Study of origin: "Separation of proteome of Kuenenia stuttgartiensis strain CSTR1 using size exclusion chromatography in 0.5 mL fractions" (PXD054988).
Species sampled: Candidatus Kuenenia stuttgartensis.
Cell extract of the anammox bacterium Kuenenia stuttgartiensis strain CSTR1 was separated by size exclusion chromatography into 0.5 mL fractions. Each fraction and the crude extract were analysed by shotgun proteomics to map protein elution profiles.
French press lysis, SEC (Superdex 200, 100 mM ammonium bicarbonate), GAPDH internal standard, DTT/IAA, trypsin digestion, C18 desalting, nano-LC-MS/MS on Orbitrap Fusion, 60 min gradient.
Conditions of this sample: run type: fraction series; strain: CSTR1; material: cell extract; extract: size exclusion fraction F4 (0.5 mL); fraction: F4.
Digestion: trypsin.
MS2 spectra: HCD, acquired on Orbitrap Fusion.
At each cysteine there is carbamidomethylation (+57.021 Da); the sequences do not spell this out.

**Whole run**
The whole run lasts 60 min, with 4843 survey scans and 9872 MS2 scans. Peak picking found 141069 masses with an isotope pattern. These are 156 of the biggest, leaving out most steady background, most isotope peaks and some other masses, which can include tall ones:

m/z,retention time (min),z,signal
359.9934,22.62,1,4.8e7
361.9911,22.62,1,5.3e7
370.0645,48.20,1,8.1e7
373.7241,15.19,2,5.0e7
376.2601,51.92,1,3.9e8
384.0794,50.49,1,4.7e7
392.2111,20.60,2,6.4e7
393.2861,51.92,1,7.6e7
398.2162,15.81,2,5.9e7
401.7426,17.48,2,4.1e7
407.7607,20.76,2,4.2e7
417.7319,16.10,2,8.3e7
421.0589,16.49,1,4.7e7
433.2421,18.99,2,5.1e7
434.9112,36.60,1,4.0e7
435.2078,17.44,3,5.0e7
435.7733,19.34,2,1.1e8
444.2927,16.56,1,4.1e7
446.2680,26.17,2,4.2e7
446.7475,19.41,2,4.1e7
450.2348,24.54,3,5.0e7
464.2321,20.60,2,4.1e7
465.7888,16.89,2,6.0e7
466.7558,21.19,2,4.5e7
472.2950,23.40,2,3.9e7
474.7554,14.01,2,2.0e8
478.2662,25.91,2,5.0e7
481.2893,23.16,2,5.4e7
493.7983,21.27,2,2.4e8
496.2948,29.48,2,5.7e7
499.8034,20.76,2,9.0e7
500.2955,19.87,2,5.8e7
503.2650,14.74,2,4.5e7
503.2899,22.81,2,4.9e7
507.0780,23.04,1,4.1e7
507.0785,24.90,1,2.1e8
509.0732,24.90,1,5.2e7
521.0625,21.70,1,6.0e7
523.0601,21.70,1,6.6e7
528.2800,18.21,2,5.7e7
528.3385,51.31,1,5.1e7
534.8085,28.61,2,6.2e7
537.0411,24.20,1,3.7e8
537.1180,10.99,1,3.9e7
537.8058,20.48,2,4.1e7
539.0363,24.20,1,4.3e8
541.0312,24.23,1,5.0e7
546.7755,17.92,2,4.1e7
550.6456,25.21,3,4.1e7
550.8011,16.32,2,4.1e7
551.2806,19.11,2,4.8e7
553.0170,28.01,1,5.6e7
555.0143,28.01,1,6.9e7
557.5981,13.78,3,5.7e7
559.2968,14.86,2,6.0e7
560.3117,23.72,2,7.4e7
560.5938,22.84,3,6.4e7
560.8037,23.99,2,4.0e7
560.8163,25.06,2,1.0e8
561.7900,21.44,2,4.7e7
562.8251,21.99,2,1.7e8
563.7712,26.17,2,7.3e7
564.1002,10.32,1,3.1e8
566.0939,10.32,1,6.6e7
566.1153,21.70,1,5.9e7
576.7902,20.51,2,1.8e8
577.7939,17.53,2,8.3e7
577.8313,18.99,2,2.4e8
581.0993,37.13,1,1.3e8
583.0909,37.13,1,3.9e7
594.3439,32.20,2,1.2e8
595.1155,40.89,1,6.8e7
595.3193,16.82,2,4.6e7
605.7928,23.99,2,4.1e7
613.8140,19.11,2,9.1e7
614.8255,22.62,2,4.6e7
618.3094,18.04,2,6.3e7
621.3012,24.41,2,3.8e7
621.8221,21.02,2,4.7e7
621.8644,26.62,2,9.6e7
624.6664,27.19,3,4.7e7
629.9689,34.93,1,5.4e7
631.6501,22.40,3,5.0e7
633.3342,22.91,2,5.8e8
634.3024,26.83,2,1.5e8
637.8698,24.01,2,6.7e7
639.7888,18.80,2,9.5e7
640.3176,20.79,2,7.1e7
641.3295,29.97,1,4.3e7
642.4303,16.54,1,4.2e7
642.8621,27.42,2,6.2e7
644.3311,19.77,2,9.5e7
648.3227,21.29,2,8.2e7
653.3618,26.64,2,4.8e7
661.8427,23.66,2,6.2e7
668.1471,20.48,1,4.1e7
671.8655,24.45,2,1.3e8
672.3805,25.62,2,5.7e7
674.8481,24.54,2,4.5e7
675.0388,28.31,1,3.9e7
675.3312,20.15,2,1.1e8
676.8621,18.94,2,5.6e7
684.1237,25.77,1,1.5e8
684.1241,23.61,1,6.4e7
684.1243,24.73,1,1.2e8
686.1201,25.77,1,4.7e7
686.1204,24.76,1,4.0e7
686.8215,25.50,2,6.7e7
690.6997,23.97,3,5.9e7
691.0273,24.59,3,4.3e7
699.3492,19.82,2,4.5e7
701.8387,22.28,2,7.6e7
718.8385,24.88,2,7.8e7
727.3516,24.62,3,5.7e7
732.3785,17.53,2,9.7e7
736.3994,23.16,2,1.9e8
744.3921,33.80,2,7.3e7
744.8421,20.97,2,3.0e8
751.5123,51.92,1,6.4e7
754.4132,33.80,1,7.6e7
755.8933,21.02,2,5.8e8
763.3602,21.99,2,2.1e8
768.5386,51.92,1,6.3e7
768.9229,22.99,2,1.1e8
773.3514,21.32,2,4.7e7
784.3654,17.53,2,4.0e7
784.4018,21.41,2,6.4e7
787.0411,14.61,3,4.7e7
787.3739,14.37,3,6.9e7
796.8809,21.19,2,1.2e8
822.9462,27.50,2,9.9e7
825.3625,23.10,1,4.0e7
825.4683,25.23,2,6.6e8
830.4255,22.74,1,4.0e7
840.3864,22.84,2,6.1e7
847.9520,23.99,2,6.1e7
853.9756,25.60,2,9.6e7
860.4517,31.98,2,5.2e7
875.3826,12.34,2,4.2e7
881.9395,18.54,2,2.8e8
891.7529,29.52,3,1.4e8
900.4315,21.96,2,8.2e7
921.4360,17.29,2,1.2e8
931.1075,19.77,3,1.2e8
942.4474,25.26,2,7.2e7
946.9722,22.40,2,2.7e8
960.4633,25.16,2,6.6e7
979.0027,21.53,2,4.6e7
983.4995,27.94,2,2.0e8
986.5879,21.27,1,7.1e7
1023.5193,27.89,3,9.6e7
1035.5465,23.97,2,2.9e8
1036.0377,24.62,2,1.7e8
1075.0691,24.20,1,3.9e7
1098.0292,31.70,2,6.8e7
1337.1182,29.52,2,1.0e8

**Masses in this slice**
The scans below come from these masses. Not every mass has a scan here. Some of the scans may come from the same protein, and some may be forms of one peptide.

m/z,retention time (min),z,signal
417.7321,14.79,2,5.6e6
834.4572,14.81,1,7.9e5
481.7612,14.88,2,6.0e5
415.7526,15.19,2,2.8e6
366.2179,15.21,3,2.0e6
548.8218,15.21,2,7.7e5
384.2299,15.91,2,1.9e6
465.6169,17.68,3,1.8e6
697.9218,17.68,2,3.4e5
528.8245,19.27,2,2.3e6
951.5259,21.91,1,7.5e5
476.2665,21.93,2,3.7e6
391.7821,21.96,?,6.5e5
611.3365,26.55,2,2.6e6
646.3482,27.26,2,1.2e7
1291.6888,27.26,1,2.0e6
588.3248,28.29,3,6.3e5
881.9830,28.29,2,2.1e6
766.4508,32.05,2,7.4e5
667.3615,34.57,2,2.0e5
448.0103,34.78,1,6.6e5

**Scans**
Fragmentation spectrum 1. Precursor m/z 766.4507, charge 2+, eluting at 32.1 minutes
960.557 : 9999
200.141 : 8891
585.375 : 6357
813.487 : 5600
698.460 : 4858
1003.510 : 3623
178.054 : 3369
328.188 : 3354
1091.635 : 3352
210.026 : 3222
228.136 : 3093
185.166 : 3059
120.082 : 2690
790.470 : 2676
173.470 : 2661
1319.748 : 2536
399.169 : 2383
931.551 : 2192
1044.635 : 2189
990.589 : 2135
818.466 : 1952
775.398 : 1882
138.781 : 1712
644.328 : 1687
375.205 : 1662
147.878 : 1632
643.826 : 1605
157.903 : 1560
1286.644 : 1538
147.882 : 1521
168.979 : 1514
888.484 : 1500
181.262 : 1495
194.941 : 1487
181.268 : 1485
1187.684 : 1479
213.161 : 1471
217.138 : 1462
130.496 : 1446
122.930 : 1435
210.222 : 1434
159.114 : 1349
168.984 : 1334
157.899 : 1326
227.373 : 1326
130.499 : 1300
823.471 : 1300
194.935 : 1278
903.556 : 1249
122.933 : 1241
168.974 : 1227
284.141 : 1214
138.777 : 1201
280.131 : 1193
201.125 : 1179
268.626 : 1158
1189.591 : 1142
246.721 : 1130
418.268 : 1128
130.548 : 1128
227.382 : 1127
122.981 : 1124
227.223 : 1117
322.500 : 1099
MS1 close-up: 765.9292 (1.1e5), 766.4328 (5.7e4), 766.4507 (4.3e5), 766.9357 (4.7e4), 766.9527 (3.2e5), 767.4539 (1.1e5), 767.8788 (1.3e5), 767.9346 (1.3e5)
Best candidate: LVDITSLSATIGLTK (0.99)
From: Putative acyl carrier protein (acpP, Q1Q2X6, Kuenenia stuttgartiensis)
Fragment assignments: a2 at 185.166, b2 at 213.161, b3 at 328.188, y4 at 418.268, y8 at 790.470, y9 at 903.556, y10 at 990.589, y11 at 1091.635, y12-17 at 1187.684, y13 at 1319.748

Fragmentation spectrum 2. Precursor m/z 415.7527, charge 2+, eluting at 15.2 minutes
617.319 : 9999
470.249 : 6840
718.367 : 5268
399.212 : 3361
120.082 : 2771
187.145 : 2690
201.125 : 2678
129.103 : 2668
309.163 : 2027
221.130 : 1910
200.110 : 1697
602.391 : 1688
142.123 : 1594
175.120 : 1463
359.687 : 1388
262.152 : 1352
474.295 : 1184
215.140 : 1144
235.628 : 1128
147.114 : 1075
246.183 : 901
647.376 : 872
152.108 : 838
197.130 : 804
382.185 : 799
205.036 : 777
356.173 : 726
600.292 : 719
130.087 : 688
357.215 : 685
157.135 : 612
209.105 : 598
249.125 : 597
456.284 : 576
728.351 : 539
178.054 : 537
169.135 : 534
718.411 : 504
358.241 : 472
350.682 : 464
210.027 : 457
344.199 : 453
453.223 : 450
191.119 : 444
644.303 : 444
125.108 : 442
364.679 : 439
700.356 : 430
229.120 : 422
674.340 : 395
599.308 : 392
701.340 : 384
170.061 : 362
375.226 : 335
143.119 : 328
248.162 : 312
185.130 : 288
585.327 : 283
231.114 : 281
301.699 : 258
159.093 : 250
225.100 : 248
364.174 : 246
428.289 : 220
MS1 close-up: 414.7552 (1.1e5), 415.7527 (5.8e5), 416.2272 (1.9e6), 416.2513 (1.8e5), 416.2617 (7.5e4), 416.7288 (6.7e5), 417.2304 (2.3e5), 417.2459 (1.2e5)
Best candidate: DIKVEVK (0.90)
From: Large ribosomal subunit protein uL6 (rplF, Q1Q161, Kuenenia stuttgartiensis)
Fragment assignments: y1-18 at 129.103, y1-17 at 130.087, y1 at 147.114, a2 at 201.125, b2 at 229.120, y2 at 246.183, y5(2+) at 301.699, b3 at 357.215, y6(2+) at 358.241, y3 at 375.226, a4 at 428.289, b4 at 456.284, y4 at 474.295, b5 at 585.327, y5 at 602.391

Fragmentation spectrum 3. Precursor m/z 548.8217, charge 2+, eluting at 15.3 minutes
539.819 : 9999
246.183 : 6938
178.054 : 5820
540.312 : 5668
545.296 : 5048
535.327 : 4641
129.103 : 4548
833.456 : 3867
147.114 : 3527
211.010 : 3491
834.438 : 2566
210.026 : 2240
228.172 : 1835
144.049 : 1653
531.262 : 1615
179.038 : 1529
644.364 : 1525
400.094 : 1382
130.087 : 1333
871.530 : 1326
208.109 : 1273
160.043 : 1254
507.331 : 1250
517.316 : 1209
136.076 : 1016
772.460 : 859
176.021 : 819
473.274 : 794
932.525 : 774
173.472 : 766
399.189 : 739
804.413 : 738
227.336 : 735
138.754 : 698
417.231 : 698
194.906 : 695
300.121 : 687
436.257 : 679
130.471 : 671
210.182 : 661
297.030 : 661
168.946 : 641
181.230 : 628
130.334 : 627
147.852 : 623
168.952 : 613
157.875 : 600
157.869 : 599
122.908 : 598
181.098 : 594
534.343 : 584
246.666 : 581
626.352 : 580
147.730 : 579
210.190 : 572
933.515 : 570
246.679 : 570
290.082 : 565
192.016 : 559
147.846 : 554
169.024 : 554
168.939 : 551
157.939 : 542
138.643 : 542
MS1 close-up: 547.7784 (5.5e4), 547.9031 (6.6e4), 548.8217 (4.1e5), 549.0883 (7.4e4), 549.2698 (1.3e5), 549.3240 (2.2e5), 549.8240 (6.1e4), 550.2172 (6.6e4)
Best candidate: QPVKVPSDVK (0.99)
From: Large ribosomal subunit protein uL6 (rplF, Q1Q161, Kuenenia stuttgartiensis)
Fragment assignments: y1-18 at 129.103, y1-17 at 130.087, y1 at 147.114, b2-18 at 208.109, y2-18 at 228.172, y2 at 246.183, int PSD at 300.121, int VPSD at 399.189, b8-18(2+) at 417.231, b4-17 at 436.257, b5-18 at 534.343, b5-17 at 535.327, prec-18(2+) at 539.819, prec-17(2+) at 540.312, y5 at 545.296, y6-18 at 626.352, y6 at 644.364, y7 at 772.460, b8-18 at 833.456, b8-17 at 834.438, y8 at 871.530, b9-18 at 932.525, b9-17 at 933.515

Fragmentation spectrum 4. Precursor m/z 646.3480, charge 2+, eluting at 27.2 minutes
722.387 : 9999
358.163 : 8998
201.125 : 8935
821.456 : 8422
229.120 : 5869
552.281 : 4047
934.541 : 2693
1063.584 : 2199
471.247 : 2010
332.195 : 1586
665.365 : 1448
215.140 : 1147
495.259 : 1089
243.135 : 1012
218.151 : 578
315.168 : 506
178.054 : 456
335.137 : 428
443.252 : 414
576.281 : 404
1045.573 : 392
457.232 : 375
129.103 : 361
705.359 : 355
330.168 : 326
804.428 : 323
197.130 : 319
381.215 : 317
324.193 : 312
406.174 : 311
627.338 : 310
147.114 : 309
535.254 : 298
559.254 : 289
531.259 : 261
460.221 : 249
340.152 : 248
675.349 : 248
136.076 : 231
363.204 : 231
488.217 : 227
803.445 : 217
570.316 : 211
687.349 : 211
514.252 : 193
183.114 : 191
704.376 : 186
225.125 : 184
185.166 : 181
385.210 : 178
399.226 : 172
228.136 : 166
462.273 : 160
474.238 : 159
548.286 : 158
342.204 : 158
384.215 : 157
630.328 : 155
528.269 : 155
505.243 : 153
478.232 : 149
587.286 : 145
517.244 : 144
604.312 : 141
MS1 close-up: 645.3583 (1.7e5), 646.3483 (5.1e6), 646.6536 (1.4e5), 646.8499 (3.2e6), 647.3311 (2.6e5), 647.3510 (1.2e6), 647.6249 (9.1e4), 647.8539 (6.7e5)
Best candidate: DIEIVGLGYNAK (0.99)
From: Large ribosomal subunit protein uL6 (rplF, Q1Q161, Kuenenia stuttgartiensis)
Fragment assignments: y1-18 at 129.103, imm. Y at 136.076, y1 at 147.114, a2 at 201.125, int IE-28 at 215.140, y2 at 218.151, int IE-18 at 225.125, int GLG at 228.136, b2 at 229.120, int IE at 243.135, y3-17 at 315.168, int EIV-18 at 324.193, a3 at 330.168, y3 at 332.195, int GYN at 335.137, b3-18 at 340.152, int EIV at 342.204, b3 at 358.163, int EIVG at 399.226, int GYNA at 406.174, a4 at 443.252, b4 at 471.247, y4-17 at 478.232, y4 at 495.259, y5-17 at 535.254, y5 at 552.281, b5 at 570.316, b6 at 627.338, y6 at 665.365, y7-17 at 705.359, y7 at 722.387, y8-17 at 804.428, y8 at 821.456, y9 at 934.541, y10-18 at 1045.573, y10 at 1063.584

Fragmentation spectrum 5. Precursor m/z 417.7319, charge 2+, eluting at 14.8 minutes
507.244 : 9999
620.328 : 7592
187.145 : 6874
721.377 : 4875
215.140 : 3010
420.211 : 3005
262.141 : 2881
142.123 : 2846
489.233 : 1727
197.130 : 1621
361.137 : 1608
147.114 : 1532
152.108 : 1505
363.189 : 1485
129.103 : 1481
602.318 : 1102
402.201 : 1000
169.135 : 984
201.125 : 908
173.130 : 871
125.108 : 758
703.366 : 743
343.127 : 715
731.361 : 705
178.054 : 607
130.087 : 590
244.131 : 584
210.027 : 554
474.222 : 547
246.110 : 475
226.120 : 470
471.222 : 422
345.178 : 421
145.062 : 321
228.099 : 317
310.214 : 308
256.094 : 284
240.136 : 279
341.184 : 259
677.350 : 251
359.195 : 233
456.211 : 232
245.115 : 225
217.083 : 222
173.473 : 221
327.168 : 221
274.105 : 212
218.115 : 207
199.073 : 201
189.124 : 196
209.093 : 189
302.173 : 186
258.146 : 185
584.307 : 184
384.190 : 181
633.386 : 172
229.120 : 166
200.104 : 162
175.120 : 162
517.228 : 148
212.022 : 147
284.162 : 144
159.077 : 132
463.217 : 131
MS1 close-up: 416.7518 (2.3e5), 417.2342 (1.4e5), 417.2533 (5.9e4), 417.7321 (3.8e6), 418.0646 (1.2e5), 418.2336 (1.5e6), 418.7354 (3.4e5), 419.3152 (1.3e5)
Best candidate: LTISGTDK (0.99)
From: Large ribosomal subunit protein uL6 (rplF, Q1Q161, Kuenenia stuttgartiensis)
Fragment assignments: y1-18 at 129.103, y1-17 at 130.087, int SG at 145.062, y1 at 147.114, int GT at 159.077, int IS-28 at 173.130, a2 at 187.145, b2-18 at 197.130, int TD-18 at 199.073, int IS at 201.125, b2 at 215.140, int TD at 217.083, int SGT-18 at 228.099, int ISG-18 at 240.136, y2-18 at 244.131, y2-17 at 245.115, int SGT at 246.110, int GTD-18 at 256.094, int ISG at 258.146, y2 at 262.141, int GTD at 274.105, int TIS-18 at 284.162, int TIS at 302.173, b3-18 at 310.214, y3-18 at 345.178, int TISG at 359.195, int SGTD at 361.137, y3 at 363.189, y4-18 at 402.201, y4 at 420.211, y5-18 at 489.233, y5 at 507.244, y6-18 at 602.318, y6 at 620.328, y7-18 at 703.366, y7 at 721.377

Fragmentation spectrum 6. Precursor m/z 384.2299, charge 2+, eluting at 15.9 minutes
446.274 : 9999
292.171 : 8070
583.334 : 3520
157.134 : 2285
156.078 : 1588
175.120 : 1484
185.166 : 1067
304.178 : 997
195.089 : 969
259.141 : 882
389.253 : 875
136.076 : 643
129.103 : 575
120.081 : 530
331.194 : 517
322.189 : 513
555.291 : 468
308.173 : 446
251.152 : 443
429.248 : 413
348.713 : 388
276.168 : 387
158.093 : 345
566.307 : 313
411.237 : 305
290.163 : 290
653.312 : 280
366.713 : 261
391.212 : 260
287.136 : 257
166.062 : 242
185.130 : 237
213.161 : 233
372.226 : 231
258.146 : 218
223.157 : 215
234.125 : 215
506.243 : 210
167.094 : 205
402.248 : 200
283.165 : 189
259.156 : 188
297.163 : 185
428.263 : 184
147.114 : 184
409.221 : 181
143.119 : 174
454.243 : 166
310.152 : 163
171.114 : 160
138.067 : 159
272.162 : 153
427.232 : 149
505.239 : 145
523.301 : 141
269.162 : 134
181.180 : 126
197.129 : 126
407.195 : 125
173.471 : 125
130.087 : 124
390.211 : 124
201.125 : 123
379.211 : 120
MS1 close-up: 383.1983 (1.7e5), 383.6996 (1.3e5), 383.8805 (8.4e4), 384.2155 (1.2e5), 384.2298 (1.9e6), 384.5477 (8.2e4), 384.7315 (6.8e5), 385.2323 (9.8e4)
Best candidate: ALHGLTR (0.99)
From: Large ribosomal subunit protein uL6 (rplF, Q1Q161, Kuenenia stuttgartiensis)
Fragment assignments: int GL-28 at 143.119, a2 at 157.134, y1-17 at 158.093, int HG-28 at 167.094, int GL at 171.114, y1 at 175.120, b2 at 185.130, int HG at 195.089, int LH-28 at 223.157, int LH at 251.152, y2-17 at 259.141, int GLT at 272.162, y2 at 276.168, y5-18(2+) at 283.165, y5(2+) at 292.171, b3-18 at 304.178, int LHG at 308.173, b3 at 322.189, y6(2+) at 348.713, y3-17 at 372.226, b4 at 379.211, y3 at 389.253, int HGLT at 409.221, y4-18 at 428.263, y4-17 at 429.248, y4 at 446.274, y5-17 at 566.307, y5 at 583.334

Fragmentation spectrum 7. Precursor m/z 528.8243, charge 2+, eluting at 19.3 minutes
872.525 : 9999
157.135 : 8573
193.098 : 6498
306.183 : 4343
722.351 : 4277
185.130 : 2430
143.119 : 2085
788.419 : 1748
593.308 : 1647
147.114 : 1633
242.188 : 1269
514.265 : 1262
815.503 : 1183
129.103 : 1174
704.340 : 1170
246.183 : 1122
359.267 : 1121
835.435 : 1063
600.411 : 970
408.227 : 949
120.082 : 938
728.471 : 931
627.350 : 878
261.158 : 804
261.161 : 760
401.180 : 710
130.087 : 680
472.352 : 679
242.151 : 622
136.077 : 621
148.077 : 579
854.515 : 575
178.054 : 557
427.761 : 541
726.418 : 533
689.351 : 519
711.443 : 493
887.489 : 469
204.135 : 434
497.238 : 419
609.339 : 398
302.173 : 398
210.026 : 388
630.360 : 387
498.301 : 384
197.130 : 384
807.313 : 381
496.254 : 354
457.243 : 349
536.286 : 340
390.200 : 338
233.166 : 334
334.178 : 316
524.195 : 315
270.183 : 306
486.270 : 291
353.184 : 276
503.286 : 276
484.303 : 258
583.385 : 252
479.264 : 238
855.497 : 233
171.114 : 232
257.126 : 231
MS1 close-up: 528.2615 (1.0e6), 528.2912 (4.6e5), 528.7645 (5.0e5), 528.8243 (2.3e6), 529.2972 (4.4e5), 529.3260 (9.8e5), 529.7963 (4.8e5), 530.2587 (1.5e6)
Best candidate: ALGSQQIIVK (0.99)
From: Large ribosomal subunit protein uL6 (rplF, Q1Q161, Kuenenia stuttgartiensis)
Fragment assignments: y1-18 at 129.103, y1-17 at 130.087, int LG-28 at 143.119, y1 at 147.114, a2 at 157.135, int LG at 171.114, b2 at 185.130, b3 at 242.151, y2 at 246.183, int QQ at 257.126, y3 at 359.267, int GSQQ at 401.180, y8-18(2+) at 427.761, b5 at 457.243, y4 at 472.352, y9-18(2+) at 484.303, y5-17 at 583.385, y5 at 600.411, y6-17 at 711.443, y6 at 728.471, y7 at 815.503, y8-18 at 854.515, y8-17 at 855.497, y8 at 872.525

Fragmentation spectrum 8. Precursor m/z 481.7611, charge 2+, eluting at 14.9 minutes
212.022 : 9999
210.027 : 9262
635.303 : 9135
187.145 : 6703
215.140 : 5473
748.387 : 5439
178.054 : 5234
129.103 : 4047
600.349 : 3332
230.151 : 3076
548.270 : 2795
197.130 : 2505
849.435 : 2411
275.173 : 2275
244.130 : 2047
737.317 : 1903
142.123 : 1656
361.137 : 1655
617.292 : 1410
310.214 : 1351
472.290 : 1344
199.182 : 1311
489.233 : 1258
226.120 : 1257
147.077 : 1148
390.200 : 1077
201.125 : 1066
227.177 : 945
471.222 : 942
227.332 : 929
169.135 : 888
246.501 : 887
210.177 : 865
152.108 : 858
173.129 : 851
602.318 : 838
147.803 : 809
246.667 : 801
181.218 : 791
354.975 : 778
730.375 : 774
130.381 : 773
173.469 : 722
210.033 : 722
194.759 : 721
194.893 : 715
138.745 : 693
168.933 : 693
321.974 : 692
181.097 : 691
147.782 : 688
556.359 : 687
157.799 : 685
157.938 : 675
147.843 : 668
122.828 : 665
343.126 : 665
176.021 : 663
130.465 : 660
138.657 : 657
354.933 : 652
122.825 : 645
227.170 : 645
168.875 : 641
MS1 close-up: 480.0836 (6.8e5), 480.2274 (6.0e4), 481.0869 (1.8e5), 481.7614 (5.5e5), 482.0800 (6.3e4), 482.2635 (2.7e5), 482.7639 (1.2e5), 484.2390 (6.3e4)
Relative to scan 5, this peptide measures about 128.06 Da heavier. Shared peaks include that scan's b2. Shifted by that mass: that scan's y1 to 275.173 (y2 here), y2 to 390.200 (y3 here), y4 to 548.270 (y5 here), y5 to 635.303 (y6 here), y6 to 748.387 (y7 here).
Best candidate: LTISGTDKQ (0.99)
From: Large ribosomal subunit protein uL6 (rplF, Q1Q161, Kuenenia stuttgartiensis)
Fragment assignments: y1 at 147.077, a2 at 187.145, b2-18 at 197.130, b2 at 215.140, y2 at 275.173, b3-18 at 310.214, int SGTD at 361.137, y3 at 390.200, y5 at 548.270, y6-18 at 617.292, y6 at 635.303, y7-18 at 730.375, y7 at 748.387, y8 at 849.435

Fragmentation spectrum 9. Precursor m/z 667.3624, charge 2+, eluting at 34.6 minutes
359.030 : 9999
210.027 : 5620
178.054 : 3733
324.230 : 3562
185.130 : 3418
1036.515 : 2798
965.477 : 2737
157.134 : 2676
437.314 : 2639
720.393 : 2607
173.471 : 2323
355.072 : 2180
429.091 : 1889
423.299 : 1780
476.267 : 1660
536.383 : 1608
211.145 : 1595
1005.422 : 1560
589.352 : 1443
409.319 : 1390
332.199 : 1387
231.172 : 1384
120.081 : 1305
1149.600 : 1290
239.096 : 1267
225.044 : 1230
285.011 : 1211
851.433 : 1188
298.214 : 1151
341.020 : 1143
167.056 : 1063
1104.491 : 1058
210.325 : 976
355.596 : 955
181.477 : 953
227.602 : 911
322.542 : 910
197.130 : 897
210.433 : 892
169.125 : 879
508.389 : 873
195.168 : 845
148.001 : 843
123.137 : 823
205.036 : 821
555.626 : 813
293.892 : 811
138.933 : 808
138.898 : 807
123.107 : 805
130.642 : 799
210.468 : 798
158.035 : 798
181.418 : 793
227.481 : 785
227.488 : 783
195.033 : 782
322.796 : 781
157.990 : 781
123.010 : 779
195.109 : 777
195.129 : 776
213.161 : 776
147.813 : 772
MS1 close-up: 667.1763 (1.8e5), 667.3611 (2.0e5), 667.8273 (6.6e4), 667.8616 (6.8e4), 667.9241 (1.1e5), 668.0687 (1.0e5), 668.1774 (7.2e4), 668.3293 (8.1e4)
Best candidate: ALLANMMIGIMR (0.99)
From: Large ribosomal subunit protein uL6 (rplF, Q1Q161, Kuenenia stuttgartiensis)
Fragment assignments: a2 at 157.134, b2 at 185.130, b3 at 298.214, y4 at 476.267, y5 at 589.352, y6 at 720.393, y7 at 851.433, y8 at 965.477, y9 at 1036.515, y10 at 1149.600

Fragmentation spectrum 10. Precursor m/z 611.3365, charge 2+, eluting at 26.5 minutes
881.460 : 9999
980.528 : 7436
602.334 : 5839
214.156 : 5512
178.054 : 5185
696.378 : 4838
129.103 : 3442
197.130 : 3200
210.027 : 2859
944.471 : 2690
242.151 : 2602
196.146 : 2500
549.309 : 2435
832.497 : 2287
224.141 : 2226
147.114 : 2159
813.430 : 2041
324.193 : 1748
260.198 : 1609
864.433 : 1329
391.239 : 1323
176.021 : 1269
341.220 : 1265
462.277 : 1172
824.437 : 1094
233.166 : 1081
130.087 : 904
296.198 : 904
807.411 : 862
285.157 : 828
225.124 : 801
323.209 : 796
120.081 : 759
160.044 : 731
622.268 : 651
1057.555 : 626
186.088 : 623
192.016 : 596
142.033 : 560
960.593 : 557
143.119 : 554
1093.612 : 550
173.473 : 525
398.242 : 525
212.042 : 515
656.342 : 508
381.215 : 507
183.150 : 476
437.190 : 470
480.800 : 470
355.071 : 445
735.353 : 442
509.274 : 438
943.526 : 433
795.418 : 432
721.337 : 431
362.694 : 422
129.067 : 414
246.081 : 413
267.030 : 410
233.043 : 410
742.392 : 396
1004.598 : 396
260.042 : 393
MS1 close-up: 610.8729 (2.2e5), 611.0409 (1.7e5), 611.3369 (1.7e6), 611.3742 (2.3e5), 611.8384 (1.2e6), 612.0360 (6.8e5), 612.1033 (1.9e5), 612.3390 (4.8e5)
Best candidate: QLVGQFSAMIK (0.99)
From: Large ribosomal subunit protein uL6 (rplF, Q1Q161, Kuenenia stuttgartiensis)
Fragment assignments: imm. F at 120.081, y1-18 at 129.103, y1-17 at 130.087, y1 at 147.114, int GQ at 186.088, a2 at 214.156, b2-18 at 224.141, b2-17 at 225.124, b2 at 242.151, y2 at 260.198, int VGQ at 285.157, b3-18 at 323.209, b3-17 at 324.193, b3 at 341.220, b4-17 at 381.215, y3 at 391.239, b4 at 398.242, int FSAM at 437.190, y4 at 462.277, b5-17 at 509.274, y5 at 549.309, prec-18(2+) at 602.334, b6-17 at 656.342, y6 at 696.378, b7-18 at 742.392, y7-17 at 807.411, b8-18 at 813.430, y7 at 824.437, y8-17 at 864.433, y8 at 881.460, b9-18 at 944.471, y9 at 980.528, b10-18 at 1057.555, y10 at 1093.612

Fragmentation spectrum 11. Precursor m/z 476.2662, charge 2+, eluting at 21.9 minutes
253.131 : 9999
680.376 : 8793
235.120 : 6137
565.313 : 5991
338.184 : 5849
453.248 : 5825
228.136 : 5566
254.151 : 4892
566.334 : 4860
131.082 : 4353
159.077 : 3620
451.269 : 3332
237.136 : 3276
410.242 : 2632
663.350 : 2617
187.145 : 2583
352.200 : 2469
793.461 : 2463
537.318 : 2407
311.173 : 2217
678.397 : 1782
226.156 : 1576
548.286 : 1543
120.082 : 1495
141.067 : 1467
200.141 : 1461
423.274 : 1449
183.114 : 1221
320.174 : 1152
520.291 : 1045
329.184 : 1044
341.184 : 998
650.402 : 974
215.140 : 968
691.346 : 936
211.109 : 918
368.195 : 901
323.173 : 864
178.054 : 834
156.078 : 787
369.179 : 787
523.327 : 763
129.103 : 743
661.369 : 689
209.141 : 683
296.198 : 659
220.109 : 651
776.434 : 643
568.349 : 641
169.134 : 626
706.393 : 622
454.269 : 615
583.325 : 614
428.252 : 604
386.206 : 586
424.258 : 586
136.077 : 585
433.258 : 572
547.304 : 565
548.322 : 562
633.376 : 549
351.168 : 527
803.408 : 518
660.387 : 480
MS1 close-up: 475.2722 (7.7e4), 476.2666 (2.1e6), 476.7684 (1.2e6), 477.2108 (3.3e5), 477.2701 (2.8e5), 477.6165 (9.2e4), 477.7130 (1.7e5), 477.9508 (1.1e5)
Best candidate: GTLNLTVHP (0.99)
From: Large ribosomal subunit protein uL6 (rplF, Q1Q161, Kuenenia stuttgartiensis)
Fragment assignments: a2 at 131.082, b2-18 at 141.067, b2 at 159.077, int TL-28 at 187.145, int LN-28 at 200.141, int VH-28 at 209.141, int TL at 215.140, int LN at 228.136, y2-18 at 235.120, int VH at 237.136, y2 at 253.131, b3-18 at 254.151, int TLN-18 at 311.173, int TVH-18 at 320.174, int TLN at 329.184, int TVH at 338.184, y3 at 352.200, b4-18 at 368.195, b4-17 at 369.179, b4 at 386.206, int NLTV at 428.252, int LTVH at 451.269, y4 at 453.248, y5-18 at 548.322, y5 at 566.334, y6-17 at 663.350, y6 at 680.376, y7-17 at 776.434, y7 at 793.461

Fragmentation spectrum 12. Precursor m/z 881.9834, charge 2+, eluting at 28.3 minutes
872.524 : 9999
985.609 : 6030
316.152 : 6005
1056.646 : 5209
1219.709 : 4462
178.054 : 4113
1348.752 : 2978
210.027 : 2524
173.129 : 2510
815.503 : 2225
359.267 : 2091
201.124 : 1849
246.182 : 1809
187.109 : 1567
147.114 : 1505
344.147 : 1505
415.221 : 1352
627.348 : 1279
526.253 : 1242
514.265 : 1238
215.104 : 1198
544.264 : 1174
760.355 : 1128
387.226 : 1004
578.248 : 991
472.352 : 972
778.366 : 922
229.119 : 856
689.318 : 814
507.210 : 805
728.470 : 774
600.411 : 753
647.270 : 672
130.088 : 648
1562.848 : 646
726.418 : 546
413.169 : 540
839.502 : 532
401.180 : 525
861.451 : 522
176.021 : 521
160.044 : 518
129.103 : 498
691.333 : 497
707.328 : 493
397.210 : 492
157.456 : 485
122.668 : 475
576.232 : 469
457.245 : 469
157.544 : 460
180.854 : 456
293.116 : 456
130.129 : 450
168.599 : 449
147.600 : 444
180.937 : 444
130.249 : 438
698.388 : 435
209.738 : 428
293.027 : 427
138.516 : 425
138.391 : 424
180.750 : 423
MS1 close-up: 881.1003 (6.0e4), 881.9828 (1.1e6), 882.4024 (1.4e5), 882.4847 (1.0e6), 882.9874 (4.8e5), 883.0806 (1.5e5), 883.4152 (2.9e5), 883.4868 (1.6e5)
Compared with scan 7, this peptide measures about 706.32 Da heavier. Shared peaks include scan 7's y1, y2, y3, y4, y5, y6, y7 and y8.
Best candidate: SIDVEYALGSQQIIVK (0.99)
From: Large ribosomal subunit protein uL6 (rplF, Q1Q161, Kuenenia stuttgartiensis)
Fragment assignments: y1-18 at 129.103, y1-17 at 130.088, y1 at 147.114, a2 at 173.129, int DV-28 at 187.109, b2 at 201.124, int DV at 215.104, int ID at 229.119, y2 at 246.182, int EY at 293.116, b3 at 316.152, int DVE at 344.147, y3 at 359.267, a4 at 387.226, b4-18 at 397.210, int GSQQ at 401.180, b4 at 415.221, int SQQI at 457.245, y4 at 472.352, int DVEY at 507.210, b5-18 at 526.253, b5 at 544.264, y5 at 600.411, b6-18 at 689.318, b6 at 707.328, y6 at 728.470, b7-18 at 760.355, b7 at 778.366, y7 at 815.503, y8 at 872.524, y9 at 985.609, y10 at 1056.646, y11 at 1219.709, y12 at 1348.752, y14 at 1562.848

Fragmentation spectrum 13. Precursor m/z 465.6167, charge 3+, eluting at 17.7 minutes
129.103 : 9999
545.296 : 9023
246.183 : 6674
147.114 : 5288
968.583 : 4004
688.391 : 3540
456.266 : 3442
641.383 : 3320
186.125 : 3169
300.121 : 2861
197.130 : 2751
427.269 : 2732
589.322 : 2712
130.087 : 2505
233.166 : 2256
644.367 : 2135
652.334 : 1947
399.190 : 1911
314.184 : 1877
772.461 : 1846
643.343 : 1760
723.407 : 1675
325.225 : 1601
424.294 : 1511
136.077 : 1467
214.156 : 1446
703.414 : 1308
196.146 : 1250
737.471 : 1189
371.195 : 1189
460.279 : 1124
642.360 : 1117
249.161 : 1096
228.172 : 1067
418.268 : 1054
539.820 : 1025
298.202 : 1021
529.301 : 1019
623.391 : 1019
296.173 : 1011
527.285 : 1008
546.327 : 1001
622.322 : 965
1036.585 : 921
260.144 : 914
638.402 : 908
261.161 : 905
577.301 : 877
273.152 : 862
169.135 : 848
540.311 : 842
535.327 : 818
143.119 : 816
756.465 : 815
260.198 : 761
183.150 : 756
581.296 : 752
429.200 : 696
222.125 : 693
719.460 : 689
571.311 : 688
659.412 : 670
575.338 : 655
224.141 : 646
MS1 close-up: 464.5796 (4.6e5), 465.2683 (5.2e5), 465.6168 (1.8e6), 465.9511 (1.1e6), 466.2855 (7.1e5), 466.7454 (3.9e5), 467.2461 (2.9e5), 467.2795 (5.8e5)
Against scan 3, this peptide measures about 298.20 Da heavier. Recurring here: scan 3's y1, y2, y5, y6 and y7.
Best candidate: IGKQPVKVPSDVK (0.99)
From: Large ribosomal subunit protein uL6 (rplF, Q1Q161, Kuenenia stuttgartiensis)
Fragment assignments: y1-18 at 129.103, y1-17 at 130.087, a2 at 143.119, y1 at 147.114, y2-18 at 228.172, y2 at 246.183, y5(2+) at 273.152, int PSD at 300.121, int GKQ at 314.184, int PVK at 325.225, int VPSD at 399.190, int PVKV at 424.294, b4 at 427.269, y5-18 at 527.285, y10-18(2+) at 539.820, y10-17(2+) at 540.311, y5 at 545.296, b11(2+) at 575.338, b6 at 623.391, y12(2+) at 641.383, y6 at 644.367, y7 at 772.461, y9 at 968.583

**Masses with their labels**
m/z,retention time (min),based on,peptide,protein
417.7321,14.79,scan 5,LTISGTDK,rplF
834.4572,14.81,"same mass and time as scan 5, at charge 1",LTISGTDK,rplF
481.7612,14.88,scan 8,LTISGTDKQ,rplF
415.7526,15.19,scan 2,DIKVEVK,rplF
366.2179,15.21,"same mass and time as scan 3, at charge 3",QPVKVPSDVK,rplF
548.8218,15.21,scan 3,QPVKVPSDVK,rplF
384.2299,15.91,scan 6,ALHGLTR,rplF
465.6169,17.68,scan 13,IGKQPVKVPSDVK,rplF
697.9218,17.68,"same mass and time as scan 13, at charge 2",IGKQPVKVPSDVK,rplF
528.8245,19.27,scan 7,ALGSQQIIVK,rplF
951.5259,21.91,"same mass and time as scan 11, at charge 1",GTLNLTVHP,rplF
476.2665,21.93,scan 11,GTLNLTVHP,rplF
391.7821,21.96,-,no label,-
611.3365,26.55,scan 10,QLVGQFSAMIK,rplF
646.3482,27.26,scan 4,DIEIVGLGYNAK,rplF
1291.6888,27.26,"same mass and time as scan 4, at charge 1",DIEIVGLGYNAK,rplF
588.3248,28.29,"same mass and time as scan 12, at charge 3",SIDVEYALGSQQIIVK,rplF
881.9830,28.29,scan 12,SIDVEYALGSQQIIVK,rplF
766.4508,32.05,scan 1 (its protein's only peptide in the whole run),LVDITSLSATIGLTK,acpP (rests on one peptide)
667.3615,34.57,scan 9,ALLANMMIGIMR,rplF
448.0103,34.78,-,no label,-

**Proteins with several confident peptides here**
- Scans 2, 3, 4, 5, 6, 7, 8, 9, 10, 11, 12 and 13: 12 peptides of Large ribosomal subunit protein uL6 (rplF, Q1Q161, Kuenenia stuttgartiensis). These scans cover residues 4-16, 31-55, 65-83, 88-99, 122-128 and 136-154 of its 186 residues.